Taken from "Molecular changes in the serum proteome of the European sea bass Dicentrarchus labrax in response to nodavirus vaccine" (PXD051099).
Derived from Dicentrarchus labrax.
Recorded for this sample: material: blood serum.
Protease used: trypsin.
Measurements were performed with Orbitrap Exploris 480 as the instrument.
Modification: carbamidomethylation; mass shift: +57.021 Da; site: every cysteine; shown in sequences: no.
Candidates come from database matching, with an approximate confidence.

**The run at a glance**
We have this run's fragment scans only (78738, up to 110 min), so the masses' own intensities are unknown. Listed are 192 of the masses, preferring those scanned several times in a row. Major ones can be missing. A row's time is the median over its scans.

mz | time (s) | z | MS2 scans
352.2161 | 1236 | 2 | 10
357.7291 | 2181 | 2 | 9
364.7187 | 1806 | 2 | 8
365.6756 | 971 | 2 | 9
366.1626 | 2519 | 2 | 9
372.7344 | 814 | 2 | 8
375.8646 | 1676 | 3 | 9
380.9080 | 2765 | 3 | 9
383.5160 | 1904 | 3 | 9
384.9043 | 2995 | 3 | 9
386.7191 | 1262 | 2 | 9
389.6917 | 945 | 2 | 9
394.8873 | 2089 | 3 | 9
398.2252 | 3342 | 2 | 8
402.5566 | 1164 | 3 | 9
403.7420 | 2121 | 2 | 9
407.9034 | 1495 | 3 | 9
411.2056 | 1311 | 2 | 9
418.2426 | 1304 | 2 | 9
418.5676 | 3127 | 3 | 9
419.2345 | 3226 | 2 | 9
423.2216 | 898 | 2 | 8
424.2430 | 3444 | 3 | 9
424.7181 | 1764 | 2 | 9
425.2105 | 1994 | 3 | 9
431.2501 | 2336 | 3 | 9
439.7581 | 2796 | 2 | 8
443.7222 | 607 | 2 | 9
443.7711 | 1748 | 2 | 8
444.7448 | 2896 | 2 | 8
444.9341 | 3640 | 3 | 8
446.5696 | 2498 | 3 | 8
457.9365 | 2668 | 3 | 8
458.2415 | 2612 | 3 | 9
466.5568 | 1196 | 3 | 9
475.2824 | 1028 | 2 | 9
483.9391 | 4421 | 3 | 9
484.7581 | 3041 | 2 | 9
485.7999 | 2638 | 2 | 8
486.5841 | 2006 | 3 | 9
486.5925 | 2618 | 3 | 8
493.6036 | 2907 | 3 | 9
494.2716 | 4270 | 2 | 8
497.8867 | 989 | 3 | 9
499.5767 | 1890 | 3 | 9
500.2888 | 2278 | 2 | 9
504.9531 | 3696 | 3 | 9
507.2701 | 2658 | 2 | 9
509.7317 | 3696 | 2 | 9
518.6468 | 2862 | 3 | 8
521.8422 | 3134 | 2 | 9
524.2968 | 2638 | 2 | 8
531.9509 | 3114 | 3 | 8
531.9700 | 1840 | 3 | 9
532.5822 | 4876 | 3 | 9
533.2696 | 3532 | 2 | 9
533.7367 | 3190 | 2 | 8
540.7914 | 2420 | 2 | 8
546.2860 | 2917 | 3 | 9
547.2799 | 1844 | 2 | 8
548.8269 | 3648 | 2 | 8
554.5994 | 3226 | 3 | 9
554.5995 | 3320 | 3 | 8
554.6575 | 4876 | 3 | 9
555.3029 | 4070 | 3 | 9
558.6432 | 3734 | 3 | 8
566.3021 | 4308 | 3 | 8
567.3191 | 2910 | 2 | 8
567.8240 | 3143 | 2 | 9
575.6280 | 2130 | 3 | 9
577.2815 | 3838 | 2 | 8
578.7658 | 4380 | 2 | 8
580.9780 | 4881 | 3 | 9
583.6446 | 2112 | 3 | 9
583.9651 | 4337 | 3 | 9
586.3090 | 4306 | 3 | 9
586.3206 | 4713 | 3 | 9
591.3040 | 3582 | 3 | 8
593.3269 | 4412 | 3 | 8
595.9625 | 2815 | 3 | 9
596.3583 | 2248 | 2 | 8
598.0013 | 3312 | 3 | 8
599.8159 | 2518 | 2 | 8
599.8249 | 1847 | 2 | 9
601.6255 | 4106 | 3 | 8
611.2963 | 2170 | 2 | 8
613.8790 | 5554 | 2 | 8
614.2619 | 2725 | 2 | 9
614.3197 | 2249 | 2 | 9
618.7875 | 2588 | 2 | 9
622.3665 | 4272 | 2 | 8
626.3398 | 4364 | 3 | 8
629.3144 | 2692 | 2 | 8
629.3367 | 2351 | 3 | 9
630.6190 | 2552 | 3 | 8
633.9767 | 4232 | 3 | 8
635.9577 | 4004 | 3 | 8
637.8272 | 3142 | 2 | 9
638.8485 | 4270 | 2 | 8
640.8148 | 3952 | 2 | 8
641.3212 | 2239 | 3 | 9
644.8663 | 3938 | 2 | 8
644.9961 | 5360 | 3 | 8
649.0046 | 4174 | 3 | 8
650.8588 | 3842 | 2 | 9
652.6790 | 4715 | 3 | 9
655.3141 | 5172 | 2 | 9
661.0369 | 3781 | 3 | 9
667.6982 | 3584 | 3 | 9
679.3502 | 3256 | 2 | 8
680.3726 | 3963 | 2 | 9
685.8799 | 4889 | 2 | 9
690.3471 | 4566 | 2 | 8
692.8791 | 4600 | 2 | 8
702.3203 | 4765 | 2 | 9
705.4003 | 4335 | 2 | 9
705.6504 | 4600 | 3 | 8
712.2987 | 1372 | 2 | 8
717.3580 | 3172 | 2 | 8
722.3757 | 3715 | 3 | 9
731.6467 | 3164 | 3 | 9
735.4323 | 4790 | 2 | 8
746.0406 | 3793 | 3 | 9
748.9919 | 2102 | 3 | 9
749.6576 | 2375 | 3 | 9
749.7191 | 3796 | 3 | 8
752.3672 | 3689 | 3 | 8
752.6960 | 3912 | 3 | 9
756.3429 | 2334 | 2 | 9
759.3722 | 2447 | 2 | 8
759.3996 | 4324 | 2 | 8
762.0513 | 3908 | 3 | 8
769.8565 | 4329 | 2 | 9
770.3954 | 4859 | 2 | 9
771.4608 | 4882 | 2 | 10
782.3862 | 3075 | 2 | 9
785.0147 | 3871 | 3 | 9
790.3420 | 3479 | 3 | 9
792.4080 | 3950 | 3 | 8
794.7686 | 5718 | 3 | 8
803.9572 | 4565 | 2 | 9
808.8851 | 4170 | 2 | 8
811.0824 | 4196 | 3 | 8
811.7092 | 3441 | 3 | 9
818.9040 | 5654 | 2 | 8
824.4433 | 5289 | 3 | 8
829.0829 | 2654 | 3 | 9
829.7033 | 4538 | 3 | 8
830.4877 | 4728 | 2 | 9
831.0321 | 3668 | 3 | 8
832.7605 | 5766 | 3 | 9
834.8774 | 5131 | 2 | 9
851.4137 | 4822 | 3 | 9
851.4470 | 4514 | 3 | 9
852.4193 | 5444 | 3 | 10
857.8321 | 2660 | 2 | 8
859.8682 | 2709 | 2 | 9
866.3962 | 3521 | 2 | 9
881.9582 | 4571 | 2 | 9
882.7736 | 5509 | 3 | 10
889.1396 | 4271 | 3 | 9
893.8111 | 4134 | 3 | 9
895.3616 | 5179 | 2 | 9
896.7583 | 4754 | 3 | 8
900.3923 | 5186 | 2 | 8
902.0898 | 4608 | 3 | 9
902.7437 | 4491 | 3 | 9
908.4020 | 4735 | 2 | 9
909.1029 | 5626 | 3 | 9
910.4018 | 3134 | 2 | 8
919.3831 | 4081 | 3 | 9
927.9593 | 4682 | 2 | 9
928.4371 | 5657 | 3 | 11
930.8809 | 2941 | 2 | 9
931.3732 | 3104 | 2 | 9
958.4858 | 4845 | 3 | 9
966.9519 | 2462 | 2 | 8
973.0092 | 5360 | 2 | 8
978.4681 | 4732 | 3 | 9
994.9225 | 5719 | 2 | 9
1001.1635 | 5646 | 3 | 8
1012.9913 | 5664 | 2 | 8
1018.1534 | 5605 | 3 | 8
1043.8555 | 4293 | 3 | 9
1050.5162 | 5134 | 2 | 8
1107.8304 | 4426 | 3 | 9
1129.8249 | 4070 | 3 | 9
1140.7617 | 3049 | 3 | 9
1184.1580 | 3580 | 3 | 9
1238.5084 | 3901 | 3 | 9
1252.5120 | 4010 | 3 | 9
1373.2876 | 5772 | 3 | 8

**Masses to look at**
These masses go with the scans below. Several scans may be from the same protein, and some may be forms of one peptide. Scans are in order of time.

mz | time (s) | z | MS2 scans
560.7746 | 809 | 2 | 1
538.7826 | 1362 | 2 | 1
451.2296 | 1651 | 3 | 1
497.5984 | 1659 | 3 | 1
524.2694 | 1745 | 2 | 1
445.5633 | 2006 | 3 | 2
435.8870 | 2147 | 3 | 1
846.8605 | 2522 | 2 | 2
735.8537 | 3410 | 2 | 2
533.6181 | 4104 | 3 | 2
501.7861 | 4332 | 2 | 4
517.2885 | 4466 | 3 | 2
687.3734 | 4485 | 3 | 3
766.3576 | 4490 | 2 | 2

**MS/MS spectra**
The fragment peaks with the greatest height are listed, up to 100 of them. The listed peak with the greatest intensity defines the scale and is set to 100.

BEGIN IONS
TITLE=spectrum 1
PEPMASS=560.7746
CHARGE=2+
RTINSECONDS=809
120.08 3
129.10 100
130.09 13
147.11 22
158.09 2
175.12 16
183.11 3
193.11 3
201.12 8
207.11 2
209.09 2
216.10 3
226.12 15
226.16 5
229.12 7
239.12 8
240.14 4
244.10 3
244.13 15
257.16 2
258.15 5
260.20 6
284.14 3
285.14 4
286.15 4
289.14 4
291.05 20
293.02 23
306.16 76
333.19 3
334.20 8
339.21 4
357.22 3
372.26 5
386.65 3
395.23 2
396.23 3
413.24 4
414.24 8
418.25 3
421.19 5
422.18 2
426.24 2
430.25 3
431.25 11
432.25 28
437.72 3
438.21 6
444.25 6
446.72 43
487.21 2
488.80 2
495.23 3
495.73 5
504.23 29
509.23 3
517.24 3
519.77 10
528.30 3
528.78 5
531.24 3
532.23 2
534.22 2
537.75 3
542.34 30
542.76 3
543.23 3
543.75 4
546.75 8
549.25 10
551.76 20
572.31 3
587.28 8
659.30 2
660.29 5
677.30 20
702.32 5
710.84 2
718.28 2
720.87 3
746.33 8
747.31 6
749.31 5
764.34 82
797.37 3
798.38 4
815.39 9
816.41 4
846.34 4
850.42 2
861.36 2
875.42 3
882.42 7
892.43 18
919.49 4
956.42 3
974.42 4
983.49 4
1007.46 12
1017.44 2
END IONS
What each peak is:
175.12 y(1) +R
306.16 y(2) +M
421.19 y(3) +D
549.25 y(4) +Q
677.30 y(5) +Q
764.34 y(6) +S
892.43 y(7) +K
446.72 y(7)++
1007.46 y(8) +D
504.23 y(8)++
229.12 b(2) +LD
357.22 b(3) +K
444.25 b(4) +S
572.31 b(5) +Q
815.39 b(7) +QD
158.09 y(1)-NH3
289.14 y(2)-NH3
531.24 y(4)-H2O
659.30 y(5)-H2O
746.33 y(6)-H2O
747.31 y(6)-NH3
437.72 y(7)-H2O++
438.21 y(7)-NH3++
495.73 y(8)-NH3++
339.21 b(3)-H2O
426.24 b(4)-H2O
201.12 a(2)
216.10 SQ internal
244.13 DK internal
Top candidate: LDKSQQDMR
Conf.: firm, 99%

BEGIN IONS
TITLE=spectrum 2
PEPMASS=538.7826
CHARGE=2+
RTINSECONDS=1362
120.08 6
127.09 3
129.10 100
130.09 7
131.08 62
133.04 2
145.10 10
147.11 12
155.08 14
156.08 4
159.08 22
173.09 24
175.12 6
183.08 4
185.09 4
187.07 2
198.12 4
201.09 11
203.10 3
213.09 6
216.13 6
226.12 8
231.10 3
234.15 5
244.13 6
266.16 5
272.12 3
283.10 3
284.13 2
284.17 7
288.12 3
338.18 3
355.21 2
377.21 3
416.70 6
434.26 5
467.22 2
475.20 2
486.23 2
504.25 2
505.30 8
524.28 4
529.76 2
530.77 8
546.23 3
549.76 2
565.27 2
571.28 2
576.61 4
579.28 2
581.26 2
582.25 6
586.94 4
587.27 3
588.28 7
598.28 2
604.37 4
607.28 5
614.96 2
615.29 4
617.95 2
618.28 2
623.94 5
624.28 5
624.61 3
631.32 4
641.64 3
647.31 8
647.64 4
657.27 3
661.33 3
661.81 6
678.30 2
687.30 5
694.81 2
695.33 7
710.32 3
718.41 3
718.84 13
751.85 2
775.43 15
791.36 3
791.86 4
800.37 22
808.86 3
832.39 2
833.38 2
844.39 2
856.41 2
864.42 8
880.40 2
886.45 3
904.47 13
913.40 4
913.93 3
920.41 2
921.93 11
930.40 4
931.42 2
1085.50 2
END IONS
What each peak is:
147.11 y(1) +K
234.15 y(2) +S
434.26 y(4) +SL
505.30 y(5) +A
604.37 y(6) +V
718.41 y(7) +N
775.43 y(8) +G
904.47 y(9) +E
173.09 b(2) +AT
129.10 y(1)-H2O
130.09 y(1)-NH3
216.13 y(2)-H2O
155.08 b(2)-H2O
284.13 b(3)-H2O
145.10 a(2)
Top candidate: ATEGNVASLSK
Conf.: firm, 99%

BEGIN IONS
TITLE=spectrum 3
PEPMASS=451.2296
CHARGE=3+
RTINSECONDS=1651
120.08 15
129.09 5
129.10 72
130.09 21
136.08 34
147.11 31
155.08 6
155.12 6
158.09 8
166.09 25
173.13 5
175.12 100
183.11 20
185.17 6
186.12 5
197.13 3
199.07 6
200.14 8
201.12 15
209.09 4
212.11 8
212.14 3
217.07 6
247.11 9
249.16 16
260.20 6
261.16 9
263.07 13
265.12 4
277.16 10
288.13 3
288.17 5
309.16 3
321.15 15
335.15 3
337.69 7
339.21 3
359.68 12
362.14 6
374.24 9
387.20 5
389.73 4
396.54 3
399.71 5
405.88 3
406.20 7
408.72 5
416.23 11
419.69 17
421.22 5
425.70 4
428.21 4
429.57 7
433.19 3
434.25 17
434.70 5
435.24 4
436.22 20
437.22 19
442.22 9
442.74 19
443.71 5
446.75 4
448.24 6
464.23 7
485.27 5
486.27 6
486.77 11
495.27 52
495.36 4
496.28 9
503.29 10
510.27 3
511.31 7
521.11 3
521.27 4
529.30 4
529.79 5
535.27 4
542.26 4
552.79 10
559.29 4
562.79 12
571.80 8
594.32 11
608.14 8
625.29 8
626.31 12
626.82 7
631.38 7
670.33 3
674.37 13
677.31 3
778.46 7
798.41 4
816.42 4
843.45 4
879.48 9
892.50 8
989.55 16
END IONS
What each peak is:
147.11 y(1) +K
260.20 y(2) +L
374.24 y(3) +N
503.29 y(4) +E
631.38 y(5) +K
778.46 y(6) +F
389.73 y(6)++
892.50 y(7) +N
446.75 y(7)++
989.55 y(8) +P
495.27 y(8)++
552.79 y(9)++ +D
626.31 y(10)++ +M(+15.99)
247.11 b(2) +VM(+15.99)
362.14 b(3) +D
129.10 y(1)-H2O
130.09 y(1)-NH3
485.27 y(4)-H2O
486.27 y(4)-NH3
486.77 y(8)-NH3++
183.11 b(2)-CH4SO
429.57 p-CH4SO+++
120.08 imm(F)
Top candidate: VM(+15.99)DPNFKENLK via the M+1 peak
Conf.: firm, 99%

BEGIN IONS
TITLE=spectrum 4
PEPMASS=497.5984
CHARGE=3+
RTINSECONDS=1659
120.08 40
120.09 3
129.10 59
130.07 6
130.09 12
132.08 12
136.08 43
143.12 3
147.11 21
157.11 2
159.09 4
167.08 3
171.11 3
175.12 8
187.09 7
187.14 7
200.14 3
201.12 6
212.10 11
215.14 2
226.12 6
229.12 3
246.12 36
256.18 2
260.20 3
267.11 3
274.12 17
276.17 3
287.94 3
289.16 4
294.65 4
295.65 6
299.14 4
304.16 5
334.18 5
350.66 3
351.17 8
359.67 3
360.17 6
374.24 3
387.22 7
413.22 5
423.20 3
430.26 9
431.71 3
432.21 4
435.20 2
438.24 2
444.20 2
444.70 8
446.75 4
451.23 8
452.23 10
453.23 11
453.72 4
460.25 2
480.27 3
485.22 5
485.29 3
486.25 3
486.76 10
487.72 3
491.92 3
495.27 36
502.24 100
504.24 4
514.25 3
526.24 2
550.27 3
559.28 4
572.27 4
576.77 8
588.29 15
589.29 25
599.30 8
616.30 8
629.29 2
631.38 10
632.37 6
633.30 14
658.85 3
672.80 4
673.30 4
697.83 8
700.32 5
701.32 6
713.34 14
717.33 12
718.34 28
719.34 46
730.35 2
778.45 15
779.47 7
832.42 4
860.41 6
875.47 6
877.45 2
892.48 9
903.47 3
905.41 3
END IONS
What each peak is:
147.11 y(1) +K
260.20 y(2) +L
374.24 y(3) +N
631.38 y(5) +KE
778.45 y(6) +F
892.48 y(7) +N
446.75 y(7)++
495.27 y(8)++ +P
256.18 b(2) +RV
387.22 b(3) +M
502.24 b(4) +D
599.30 b(5) +P
713.34 b(6) +N
860.41 b(7) +F
559.28 b(9)++ +KE
616.30 b(10)++ +N
129.10 y(1)-H2O
130.09 y(1)-NH3
486.25 y(4)-NH3
875.47 y(7)-NH3
438.24 y(7)-NH3++
486.76 y(8)-NH3++
120.08 b(2)-NH3++
485.22 b(4)-NH3
550.27 b(9)-H2O++
832.42 a(7)
491.92 p-NH3+++
730.35 PNFKEN internal
Top candidate: RVMDPNFKENLK
Conf.: firm, 99%

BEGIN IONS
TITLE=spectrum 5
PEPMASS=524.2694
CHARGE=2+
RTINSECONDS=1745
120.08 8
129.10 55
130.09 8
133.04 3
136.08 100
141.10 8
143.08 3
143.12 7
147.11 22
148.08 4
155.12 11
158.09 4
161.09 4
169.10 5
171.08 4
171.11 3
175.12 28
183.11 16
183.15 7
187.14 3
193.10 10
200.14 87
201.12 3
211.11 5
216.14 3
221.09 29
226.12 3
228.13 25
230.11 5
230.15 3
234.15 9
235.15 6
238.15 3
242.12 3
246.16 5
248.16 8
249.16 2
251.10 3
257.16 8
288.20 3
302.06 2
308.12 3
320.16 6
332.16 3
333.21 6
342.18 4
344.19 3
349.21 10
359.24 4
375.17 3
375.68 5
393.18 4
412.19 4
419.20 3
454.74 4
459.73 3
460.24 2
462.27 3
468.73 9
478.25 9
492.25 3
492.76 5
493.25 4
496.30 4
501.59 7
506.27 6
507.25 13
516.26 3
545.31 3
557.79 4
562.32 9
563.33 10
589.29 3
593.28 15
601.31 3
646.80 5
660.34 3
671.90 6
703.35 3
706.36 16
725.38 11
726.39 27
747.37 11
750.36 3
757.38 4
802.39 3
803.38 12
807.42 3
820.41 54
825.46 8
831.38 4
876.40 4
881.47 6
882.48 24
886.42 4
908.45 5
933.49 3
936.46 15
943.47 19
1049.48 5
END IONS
What each peak is:
147.11 y(1) +K
248.16 y(2) +T
349.21 y(3) +T
478.25 y(4) +E
593.28 y(5) +D
706.36 y(6) +L
820.41 y(7) +N
933.49 y(8) +L
228.13 b(2) +NL
342.18 b(3) +N
129.10 y(1)-H2O
130.09 y(1)-NH3
230.15 y(2)-H2O
460.24 y(4)-H2O
802.39 y(7)-H2O
803.38 y(7)-NH3
211.11 b(2)-NH3
200.14 a(2)
Top candidate: NLNLDETTK
Conf.: firm, 99%
Likely also present: APIDKYETCHLAR, charge 3, m/z 525.26; its peaks: b(2) 169.10, y(1) 175.12, y(2) 246.16, y(3) 359.24, y(4) 496.30, y(6) 757.38, y(7) 886.42, y(8) 1049.48

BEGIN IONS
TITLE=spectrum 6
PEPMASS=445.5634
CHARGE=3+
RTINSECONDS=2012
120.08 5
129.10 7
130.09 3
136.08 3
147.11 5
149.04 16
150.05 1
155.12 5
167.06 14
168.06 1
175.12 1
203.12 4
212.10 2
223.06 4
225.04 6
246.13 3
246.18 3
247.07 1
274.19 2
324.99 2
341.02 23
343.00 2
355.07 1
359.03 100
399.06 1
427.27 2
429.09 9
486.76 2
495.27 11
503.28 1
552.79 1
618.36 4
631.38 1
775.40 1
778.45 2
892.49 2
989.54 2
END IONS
Compared with scan 4, this peptide measures about 156.11 Da lighter. Shared peaks include scan 4's y(1), y(5), y(6), y(7) and y(8)++.
What each peak is:
147.11 y(1) +K
503.28 y(4) +ENL
631.38 y(5) +K
778.45 y(6) +F
892.49 y(7) +N
989.54 y(8) +P
495.27 y(8)++
552.79 y(9)++ +D
129.10 y(1)-H2O
130.09 y(1)-NH3
486.76 y(8)-NH3++
203.12 a(2)
120.08 imm(F)
Top candidate: VMDPNFKENLK
Conf.: good, 90%

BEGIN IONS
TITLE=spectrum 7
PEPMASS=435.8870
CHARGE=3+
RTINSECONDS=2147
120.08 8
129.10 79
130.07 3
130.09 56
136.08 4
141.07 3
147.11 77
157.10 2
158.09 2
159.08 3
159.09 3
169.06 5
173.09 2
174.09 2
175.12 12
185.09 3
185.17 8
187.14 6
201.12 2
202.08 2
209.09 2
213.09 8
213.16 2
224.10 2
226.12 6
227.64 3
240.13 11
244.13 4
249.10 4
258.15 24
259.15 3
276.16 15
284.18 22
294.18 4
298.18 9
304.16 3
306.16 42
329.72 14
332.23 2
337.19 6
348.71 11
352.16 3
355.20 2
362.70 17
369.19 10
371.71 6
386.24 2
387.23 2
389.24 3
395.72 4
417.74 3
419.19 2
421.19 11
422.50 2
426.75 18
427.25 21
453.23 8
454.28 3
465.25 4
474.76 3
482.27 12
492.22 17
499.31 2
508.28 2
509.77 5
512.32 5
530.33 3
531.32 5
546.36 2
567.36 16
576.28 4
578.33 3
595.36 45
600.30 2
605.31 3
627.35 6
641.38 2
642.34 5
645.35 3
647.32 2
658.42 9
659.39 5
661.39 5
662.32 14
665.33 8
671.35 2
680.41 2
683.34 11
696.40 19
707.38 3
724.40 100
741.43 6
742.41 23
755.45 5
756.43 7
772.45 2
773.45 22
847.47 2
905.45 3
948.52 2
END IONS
What each peak is:
175.12 y(1) +R
306.16 y(2) +M
421.19 y(3) +D
492.22 y(4) +A
605.31 y(5) +L
662.32 y(6) +G
395.72 y(7)++ +K
905.45 y(8) +D
453.23 y(8)++
509.77 y(9)++ +L
158.09 y(1)-NH3
169.06 b(2)-H2O
683.34 b(7)-H2O
159.08 a(2)
Top candidate: EGTLDKGLADMR
Conf.: good, 90%
Likely also present: NSGVTWDTLKGK, charge 3, m/z 435.90; its peaks: y(1) 147.11, b(2) 202.08, y(3) 332.23, y(5) 546.36, y(6) 661.39, y(7) 847.47, y(8) 948.52

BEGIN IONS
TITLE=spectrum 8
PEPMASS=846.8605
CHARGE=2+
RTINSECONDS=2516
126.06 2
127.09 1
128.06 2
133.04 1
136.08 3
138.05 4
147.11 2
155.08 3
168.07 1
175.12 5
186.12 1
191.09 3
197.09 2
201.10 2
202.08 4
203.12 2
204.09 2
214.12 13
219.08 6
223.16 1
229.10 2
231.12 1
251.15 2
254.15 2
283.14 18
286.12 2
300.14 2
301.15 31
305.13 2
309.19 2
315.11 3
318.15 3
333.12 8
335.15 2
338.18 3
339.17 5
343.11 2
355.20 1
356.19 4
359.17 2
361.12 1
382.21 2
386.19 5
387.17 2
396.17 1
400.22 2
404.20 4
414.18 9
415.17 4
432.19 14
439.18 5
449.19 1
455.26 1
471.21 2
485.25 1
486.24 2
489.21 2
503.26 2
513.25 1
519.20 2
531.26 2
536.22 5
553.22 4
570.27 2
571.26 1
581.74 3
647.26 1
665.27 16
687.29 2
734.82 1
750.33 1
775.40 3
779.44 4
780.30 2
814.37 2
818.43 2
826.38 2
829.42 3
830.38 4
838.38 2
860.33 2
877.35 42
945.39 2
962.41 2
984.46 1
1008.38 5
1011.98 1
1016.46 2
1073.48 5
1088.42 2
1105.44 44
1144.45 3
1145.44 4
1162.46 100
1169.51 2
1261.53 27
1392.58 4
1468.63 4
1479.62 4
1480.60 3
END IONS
What each peak is:
175.12 y(1) +R
335.15 y(2) +C
449.19 y(3) +N
536.22 y(4) +S
665.27 y(5) +E
780.30 y(6) +D
877.35 y(7) +P
439.18 y(7)++
1008.38 y(8) +M
1105.44 y(9) +P
553.22 y(9)++
1162.46 y(10) +G
581.74 y(10)++
1261.53 y(11) +V
1392.58 y(12) +M
1479.62 y(13) +S
214.12 b(2) +VN
301.15 b(3) +S
432.19 b(4) +M
531.26 b(5) +V
519.20 y(4)-NH3
647.26 y(5)-H2O
860.33 y(7)-NH3
1088.42 y(9)-NH3
1144.45 y(10)-H2O
1145.44 y(10)-NH3
197.09 b(2)-NH3
283.14 b(3)-H2O
414.18 b(4)-H2O
415.17 b(4)-NH3
513.25 b(5)-H2O
570.27 b(6)-H2O
571.26 b(6)-NH3
186.12 a(2)
404.20 a(4)
503.26 a(5)
127.09 GP-CO internal
155.08 GP internal
191.09 SM-CO internal
201.10 PM-CO internal
202.08 NS internal
203.12 MV-CO internal
219.08 SM internal
229.10 PM internal
231.12 MV internal
254.15 VGP internal
286.12 GPM internal
300.14 SMV-H2O internal
315.11 NSM-H2O internal
318.15 SMV internal
333.12 NSM internal
133.04 imm(C(cam))
Top candidate: VNSMVGPMPDESNCR
Conf.: firm, 99%
Likely also present: RSDCPAGSNKPWTDCNYLPM(+15.99)R, charge 3, m/z 847.71; its peaks: b(3) 359.17, b(6) 687.29, b(9) 945.39, b(10) 1073.48, y(11) 1468.63

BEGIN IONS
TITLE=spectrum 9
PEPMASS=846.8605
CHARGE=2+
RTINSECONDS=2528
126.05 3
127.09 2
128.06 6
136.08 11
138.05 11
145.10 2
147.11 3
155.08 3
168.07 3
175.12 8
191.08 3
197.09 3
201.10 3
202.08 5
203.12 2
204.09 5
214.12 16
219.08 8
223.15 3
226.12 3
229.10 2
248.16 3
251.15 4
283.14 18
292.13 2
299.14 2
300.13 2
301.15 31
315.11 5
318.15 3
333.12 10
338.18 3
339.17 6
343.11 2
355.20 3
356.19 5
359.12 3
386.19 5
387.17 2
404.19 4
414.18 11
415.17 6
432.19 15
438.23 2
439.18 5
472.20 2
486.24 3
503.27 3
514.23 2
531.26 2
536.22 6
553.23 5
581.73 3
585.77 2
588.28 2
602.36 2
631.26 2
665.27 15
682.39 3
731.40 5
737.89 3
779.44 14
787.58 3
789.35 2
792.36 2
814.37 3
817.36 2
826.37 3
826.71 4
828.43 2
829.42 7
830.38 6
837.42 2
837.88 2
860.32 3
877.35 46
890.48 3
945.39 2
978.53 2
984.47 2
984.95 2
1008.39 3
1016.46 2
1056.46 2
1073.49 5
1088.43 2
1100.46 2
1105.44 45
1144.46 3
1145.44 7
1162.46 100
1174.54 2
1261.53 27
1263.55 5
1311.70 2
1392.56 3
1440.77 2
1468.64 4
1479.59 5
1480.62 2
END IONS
Same precursor as scan 8 and at about the same time. Shared peaks include that scan's y(7)++, y(8), y(9), y(9)++, y(10), y(10)++, y(11) and y(12).
What each peak is:
175.12 y(1) +R
536.22 y(4) +SNC
665.27 y(5) +E
877.35 y(7) +PD
439.18 y(7)++
1008.39 y(8) +M
1105.44 y(9) +P
553.23 y(9)++
1162.46 y(10) +G
581.73 y(10)++
1261.53 y(11) +V
631.26 y(11)++
1392.56 y(12) +M
214.12 b(2) +VN
301.15 b(3) +S
432.19 b(4) +M
531.26 b(5) +V
588.28 b(6) +G
860.32 y(7)-NH3
1145.44 y(10)-NH3
197.09 b(2)-NH3
283.14 b(3)-H2O
414.18 b(4)-H2O
415.17 b(4)-NH3
404.19 a(4)
503.27 a(5)
127.09 GP-CO internal
155.08 GP internal
191.08 SM-CO internal
201.10 PM-CO internal
202.08 NS internal
219.08 SM internal
229.10 PM internal
315.11 NSM-H2O internal
318.15 SMV internal
333.12 NSM internal
Top candidate: VNSMVGPMPDESNCR
Conf.: firm, 99%

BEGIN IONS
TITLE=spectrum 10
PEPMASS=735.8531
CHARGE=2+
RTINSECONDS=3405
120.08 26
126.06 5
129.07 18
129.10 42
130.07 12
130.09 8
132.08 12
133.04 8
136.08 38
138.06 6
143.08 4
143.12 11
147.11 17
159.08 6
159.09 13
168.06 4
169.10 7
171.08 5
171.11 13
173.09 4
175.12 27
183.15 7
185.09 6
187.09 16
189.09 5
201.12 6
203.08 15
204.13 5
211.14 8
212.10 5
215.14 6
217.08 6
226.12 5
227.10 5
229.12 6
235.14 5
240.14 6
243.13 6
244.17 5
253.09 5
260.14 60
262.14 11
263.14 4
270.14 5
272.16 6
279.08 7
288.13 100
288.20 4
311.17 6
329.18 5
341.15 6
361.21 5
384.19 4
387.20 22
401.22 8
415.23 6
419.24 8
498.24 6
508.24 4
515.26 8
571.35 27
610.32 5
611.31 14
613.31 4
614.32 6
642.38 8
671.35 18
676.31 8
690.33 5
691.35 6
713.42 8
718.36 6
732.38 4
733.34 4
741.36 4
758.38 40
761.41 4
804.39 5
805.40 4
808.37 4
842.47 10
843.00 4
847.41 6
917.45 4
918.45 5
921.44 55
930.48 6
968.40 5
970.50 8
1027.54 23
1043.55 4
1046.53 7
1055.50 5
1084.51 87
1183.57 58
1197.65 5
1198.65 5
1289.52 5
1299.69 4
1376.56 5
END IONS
What each peak is:
175.12 y(1) +R
401.22 y(3) +PE
515.26 y(4) +N
614.32 y(5) +V
671.35 y(6) +G
758.38 y(7) +S
921.44 y(8) +Y
1084.51 y(9) +Y
1183.57 y(10) +V
288.13 b(2) +TW
387.20 b(3) +V
384.19 y(3)-NH3
498.24 y(4)-NH3
741.36 y(7)-NH3
260.14 a(2)
212.10 NP internal
227.10 PE internal
235.14 VY-CO internal
263.14 VY internal
311.17 VNP internal
341.15 NPE internal
136.08 imm(Y)
159.09 imm(W)
Top candidate: TWVYYSGVNPER
Conf.: firm, 99%

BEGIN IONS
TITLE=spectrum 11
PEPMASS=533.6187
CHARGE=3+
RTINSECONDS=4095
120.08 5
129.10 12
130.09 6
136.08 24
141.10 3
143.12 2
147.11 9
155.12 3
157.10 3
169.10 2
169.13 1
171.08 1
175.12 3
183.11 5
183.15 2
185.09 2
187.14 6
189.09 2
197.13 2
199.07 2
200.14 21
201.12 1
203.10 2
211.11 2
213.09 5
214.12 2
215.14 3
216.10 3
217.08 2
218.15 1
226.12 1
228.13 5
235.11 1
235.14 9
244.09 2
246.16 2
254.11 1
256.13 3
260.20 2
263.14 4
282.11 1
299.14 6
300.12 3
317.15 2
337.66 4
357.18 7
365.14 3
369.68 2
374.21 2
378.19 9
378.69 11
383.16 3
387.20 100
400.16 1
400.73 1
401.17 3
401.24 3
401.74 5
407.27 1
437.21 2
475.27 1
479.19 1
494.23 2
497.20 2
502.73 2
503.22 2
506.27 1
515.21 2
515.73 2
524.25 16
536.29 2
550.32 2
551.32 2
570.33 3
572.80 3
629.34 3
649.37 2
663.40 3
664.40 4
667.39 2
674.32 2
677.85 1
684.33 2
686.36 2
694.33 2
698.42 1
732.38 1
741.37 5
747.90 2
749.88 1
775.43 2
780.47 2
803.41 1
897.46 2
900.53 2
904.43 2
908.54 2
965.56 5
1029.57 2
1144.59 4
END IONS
Relative to scan 5, this peptide measures about 551.31 Da heavier. Recurring here: scan 5's b(2) and y(1). Shifted by that mass: that scan's y(3) to 900.53 (y(7) here), y(4) to 1029.57 (y(8) here), y(5) to 1144.59 (y(9) here).
What each peak is:
147.11 y(1) +K
260.20 y(2) +L
407.27 y(3) +F
570.33 y(4) +Y
698.42 y(5) +K
900.53 y(7) +TT
1029.57 y(8) +E
1144.59 y(9) +D
572.80 y(9)++
629.34 y(10)++ +L
686.36 y(11)++ +N
228.13 b(2) +NL
129.10 y(1)-H2O
130.09 y(1)-NH3
677.85 y(11)-NH3++
211.11 b(2)-NH3
200.14 a(2)
120.08 imm(F)
136.08 imm(Y)
Top candidate: NLNLDETTKYFLK
Conf.: firm, 99%

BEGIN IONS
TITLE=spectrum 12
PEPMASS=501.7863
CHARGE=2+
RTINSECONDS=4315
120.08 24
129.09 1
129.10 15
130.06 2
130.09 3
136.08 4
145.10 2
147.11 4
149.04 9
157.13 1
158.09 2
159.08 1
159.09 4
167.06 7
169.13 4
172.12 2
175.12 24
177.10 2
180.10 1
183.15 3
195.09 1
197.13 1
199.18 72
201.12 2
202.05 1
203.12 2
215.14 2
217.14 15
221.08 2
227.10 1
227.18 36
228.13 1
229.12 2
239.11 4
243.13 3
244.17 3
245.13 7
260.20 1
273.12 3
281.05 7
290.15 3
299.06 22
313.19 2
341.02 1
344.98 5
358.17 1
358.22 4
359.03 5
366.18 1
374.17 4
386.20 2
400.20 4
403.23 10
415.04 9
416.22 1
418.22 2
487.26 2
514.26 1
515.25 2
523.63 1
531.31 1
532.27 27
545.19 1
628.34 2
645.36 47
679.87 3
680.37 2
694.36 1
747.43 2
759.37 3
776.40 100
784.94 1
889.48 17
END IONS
What each peak is:
175.12 y(1) +R
290.15 y(2) +D
403.23 y(3) +L
532.27 y(4) +E
645.36 y(5) +L
776.40 y(6) +M
889.48 y(7) +L
227.18 b(2) +LL
358.22 b(3) +M
158.09 y(1)-NH3
273.12 y(2)-NH3
386.20 y(3)-NH3
514.26 y(4)-H2O
515.25 y(4)-NH3
759.37 y(6)-NH3
199.18 a(2)
201.12 LD-CO internal
215.14 LE-CO internal
217.14 LM-CO internal
229.12 LD internal
243.13 LE internal
245.13 LM internal
374.17 MLE internal
487.26 LMLE internal
Top candidate: LLMLELDR
Conf.: firm, 99%

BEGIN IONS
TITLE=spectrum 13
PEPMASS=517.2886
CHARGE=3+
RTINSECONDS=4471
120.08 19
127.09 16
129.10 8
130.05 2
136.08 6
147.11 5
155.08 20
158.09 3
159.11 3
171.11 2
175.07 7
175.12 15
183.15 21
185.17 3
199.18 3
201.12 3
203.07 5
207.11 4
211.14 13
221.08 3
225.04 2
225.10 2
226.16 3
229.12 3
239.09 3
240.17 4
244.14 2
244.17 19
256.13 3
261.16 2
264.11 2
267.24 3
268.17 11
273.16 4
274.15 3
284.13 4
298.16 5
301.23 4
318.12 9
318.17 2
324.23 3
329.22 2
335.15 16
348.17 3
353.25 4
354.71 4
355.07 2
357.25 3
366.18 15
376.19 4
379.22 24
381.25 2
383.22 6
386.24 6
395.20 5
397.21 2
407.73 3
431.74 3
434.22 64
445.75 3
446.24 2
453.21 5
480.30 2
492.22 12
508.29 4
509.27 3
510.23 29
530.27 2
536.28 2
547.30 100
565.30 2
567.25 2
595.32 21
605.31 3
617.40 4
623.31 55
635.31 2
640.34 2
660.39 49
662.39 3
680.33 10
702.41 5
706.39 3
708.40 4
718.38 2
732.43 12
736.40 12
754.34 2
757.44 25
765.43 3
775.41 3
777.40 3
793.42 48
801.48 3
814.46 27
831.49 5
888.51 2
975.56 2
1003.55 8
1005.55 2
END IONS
What each peak is:
175.12 y(1) +R
335.15 y(2) +C
434.22 y(3) +V
547.30 y(4) +L
274.15 y(4)++
660.39 y(5) +L
757.44 y(6) +P
379.22 y(6)++
814.46 y(7) +G
407.73 y(7)++
229.12 b(2) +DI
366.18 b(3) +H
453.21 b(4) +S
510.23 b(5) +G
623.31 b(6) +L
736.40 b(7) +I
793.42 b(8) +G
397.21 b(8)++
1003.55 b(10) +PL
158.09 y(1)-NH3
318.12 y(2)-NH3
530.27 y(4)-NH3
348.17 b(3)-H2O
492.22 b(5)-H2O
605.31 b(6)-H2O
718.38 b(7)-H2O
775.41 b(8)-H2O
201.12 a(2)
595.32 a(6)
708.40 a(7)
975.56 a(10)
127.09 GP-CO internal
155.08 GP internal
171.11 GL internal
183.15 PL-CO internal
211.14 PL internal
225.10 HS internal
268.17 IGP internal
324.23 PLL internal
381.25 LIGP internal
395.20 IHSG internal
Top candidate: DIHSGLIGPLLVCR
Conf.: firm, 99%

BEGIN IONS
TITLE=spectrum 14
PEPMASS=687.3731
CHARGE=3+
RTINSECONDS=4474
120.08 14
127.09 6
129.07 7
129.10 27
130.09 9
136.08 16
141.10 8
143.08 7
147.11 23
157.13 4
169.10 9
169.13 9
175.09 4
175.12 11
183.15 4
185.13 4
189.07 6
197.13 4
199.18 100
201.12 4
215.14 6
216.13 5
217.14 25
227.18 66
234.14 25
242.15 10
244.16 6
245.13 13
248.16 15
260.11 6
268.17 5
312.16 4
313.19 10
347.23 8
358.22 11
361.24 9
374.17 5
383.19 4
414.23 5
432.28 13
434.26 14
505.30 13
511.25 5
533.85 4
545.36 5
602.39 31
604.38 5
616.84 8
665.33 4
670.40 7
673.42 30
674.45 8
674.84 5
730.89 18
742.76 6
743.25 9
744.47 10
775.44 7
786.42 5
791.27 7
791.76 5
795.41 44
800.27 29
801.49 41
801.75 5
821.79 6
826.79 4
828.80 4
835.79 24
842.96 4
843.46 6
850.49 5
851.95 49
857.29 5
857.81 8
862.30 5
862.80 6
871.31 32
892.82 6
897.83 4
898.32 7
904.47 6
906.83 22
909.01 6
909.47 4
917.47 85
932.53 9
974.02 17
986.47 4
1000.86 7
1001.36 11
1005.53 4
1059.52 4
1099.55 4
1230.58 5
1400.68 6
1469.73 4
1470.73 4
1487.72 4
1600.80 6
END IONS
Against scan 2, this peptide measures about 983.55 Da heavier. The peaks in common include scan 2's y(1), y(2), y(4), y(5) and y(9).
What each peak is:
147.11 y(1) +K
234.14 y(2) +S
347.23 y(3) +L
434.26 y(4) +S
505.30 y(5) +A
904.47 y(9)
616.84 y(12)++ +RAT
730.89 y(14)++ +LD
795.41 y(15)++ +E
851.95 y(16)++ +L
917.47 y(17)++ +M
974.02 y(18)++ +L
227.18 b(2) +LL
358.22 b(3) +M
129.10 y(1)-H2O
130.09 y(1)-NH3
216.13 y(2)-H2O
199.18 a(2)
201.12 SL internal
217.14 LM-CO internal
245.13 LM internal
374.17 MLE internal
Top candidate: LLMLELDRATEGNVASLSK
Conf.: firm, 99%

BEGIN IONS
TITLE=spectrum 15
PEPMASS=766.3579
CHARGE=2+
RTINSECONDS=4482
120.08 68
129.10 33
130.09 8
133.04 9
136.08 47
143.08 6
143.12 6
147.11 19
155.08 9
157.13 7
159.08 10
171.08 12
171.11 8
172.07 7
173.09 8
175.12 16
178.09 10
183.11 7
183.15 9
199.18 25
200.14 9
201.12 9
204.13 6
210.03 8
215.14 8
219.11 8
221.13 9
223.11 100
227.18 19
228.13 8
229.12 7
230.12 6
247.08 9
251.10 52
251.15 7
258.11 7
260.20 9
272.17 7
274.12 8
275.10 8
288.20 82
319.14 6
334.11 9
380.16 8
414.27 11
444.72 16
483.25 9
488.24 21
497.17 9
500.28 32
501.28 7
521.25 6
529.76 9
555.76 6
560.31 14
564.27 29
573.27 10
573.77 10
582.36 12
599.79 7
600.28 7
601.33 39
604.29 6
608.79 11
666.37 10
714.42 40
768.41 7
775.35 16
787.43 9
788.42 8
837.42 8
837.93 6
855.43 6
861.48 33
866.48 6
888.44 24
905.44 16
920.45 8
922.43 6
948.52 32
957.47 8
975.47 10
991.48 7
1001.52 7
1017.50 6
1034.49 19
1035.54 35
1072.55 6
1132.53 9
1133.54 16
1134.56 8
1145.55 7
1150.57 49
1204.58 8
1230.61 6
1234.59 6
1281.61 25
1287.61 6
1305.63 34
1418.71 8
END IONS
What each peak is:
175.12 y(1) +R
288.20 y(2) +I
500.28 y(4) +PD
601.33 y(5) +T
714.42 y(6) +I
861.48 y(7) +F
948.52 y(8) +S
1035.54 y(9) +S
1150.57 y(10) +D
1281.61 y(11) +M
251.10 b(2) +SY
497.17 b(4) +MD
483.25 y(4)-NH3
1133.54 y(10)-NH3
223.11 a(2)
201.12 DI-CO internal
215.14 IT internal
229.12 DI internal
247.08 MD internal
334.11 MDS internal
120.08 imm(F)
136.08 imm(Y)
Top candidate: SYMDSSFITPDIR
Conf.: firm, 99%

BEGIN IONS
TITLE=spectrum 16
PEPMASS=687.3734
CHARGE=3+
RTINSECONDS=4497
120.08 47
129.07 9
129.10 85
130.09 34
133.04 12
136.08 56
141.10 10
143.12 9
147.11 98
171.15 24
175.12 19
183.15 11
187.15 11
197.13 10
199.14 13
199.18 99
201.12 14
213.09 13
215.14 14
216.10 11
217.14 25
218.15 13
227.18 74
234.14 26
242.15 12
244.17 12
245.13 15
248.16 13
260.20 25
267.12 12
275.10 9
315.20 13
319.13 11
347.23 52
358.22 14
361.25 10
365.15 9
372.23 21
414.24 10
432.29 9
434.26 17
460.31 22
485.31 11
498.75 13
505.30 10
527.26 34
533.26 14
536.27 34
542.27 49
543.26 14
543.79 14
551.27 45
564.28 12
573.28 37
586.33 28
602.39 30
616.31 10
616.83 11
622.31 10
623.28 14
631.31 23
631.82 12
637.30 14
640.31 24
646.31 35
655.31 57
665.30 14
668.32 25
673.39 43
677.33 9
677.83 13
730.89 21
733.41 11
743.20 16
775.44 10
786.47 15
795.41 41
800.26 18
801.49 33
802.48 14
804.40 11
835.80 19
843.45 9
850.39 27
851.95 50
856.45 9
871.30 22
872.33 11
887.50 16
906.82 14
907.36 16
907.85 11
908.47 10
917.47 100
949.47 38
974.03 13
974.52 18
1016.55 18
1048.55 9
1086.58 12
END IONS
Same precursor as scan 14 and at about the same time. Recurring here: scan 14's y(4), y(5), y(12)++, y(14)++, y(15)++, y(16)++, y(17)++ and y(18)++.
What each peak is:
147.11 y(1) +K
234.14 y(2) +S
347.23 y(3) +L
434.26 y(4) +S
505.30 y(5) +A
775.44 y(8) +GNV
616.83 y(12)++
730.89 y(14)++ +LD
795.41 y(15)++ +E
851.95 y(16)++ +L
917.47 y(17)++ +M
974.03 y(18)++ +L
227.18 b(2) +LL
358.22 b(3) +M
129.10 y(1)-H2O
130.09 y(1)-NH3
843.45 y(16)-NH3++
908.47 y(17)-H2O++
199.18 a(2)
974.52 y(18)++ isotope
Top candidate: LLMLELDRATEGNVASLSK
Conf.: firm, 99%

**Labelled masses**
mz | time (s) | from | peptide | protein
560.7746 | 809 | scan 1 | LDKSQQDMR | ferroxidase (A0A8C4P120)
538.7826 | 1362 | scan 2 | ATEGNVASLSK | ferroxidase (A0A8C4P120)
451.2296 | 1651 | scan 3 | VM(+15.99)DPNFKENLK via the M+1 peak | ferroxidase (A0A8C4P120)
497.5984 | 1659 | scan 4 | RVMDPNFKENLK | ferroxidase (A0A8C4P120)
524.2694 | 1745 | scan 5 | NLNLDETTK | ferroxidase (A0A8C4P120)
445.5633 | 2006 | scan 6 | VMDPNFKENLK | ferroxidase (A0A8C4P120)
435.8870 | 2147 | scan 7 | EGTLDKGLADMR | ferroxidase (A0A8C4P120)
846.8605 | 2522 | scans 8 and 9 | VNSMVGPMPDESNCR | ferroxidase (A0A8C4P120)
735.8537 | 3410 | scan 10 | TWVYYSGVNPER | ferroxidase (A0A8C4P120)
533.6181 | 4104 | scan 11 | NLNLDETTKYFLK | ferroxidase (A0A8C4P120)
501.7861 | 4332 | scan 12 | LLMLELDR | ferroxidase (A0A8C4P120)
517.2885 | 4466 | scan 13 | DIHSGLIGPLLVCR | ferroxidase (A0A8C4P120)
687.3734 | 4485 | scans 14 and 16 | LLMLELDRATEGNVASLSK | ferroxidase (A0A8C4P120)
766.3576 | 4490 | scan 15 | SYMDSSFITPDIR | ferroxidase (A0A8C4P120)

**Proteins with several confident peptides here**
- Scans 1, 2, 3, 4, 5, 6, 7, 8, 9, 10, 11, 12, 13, 14, 15 and 16: 13 peptides of ferroxidase (f5, A0A8C4P120). These scans cover residues 962-980, 1330-1342, 1370-1378, 1389-1401, 1479-1531 and 1562-1573 of its 1987 residues.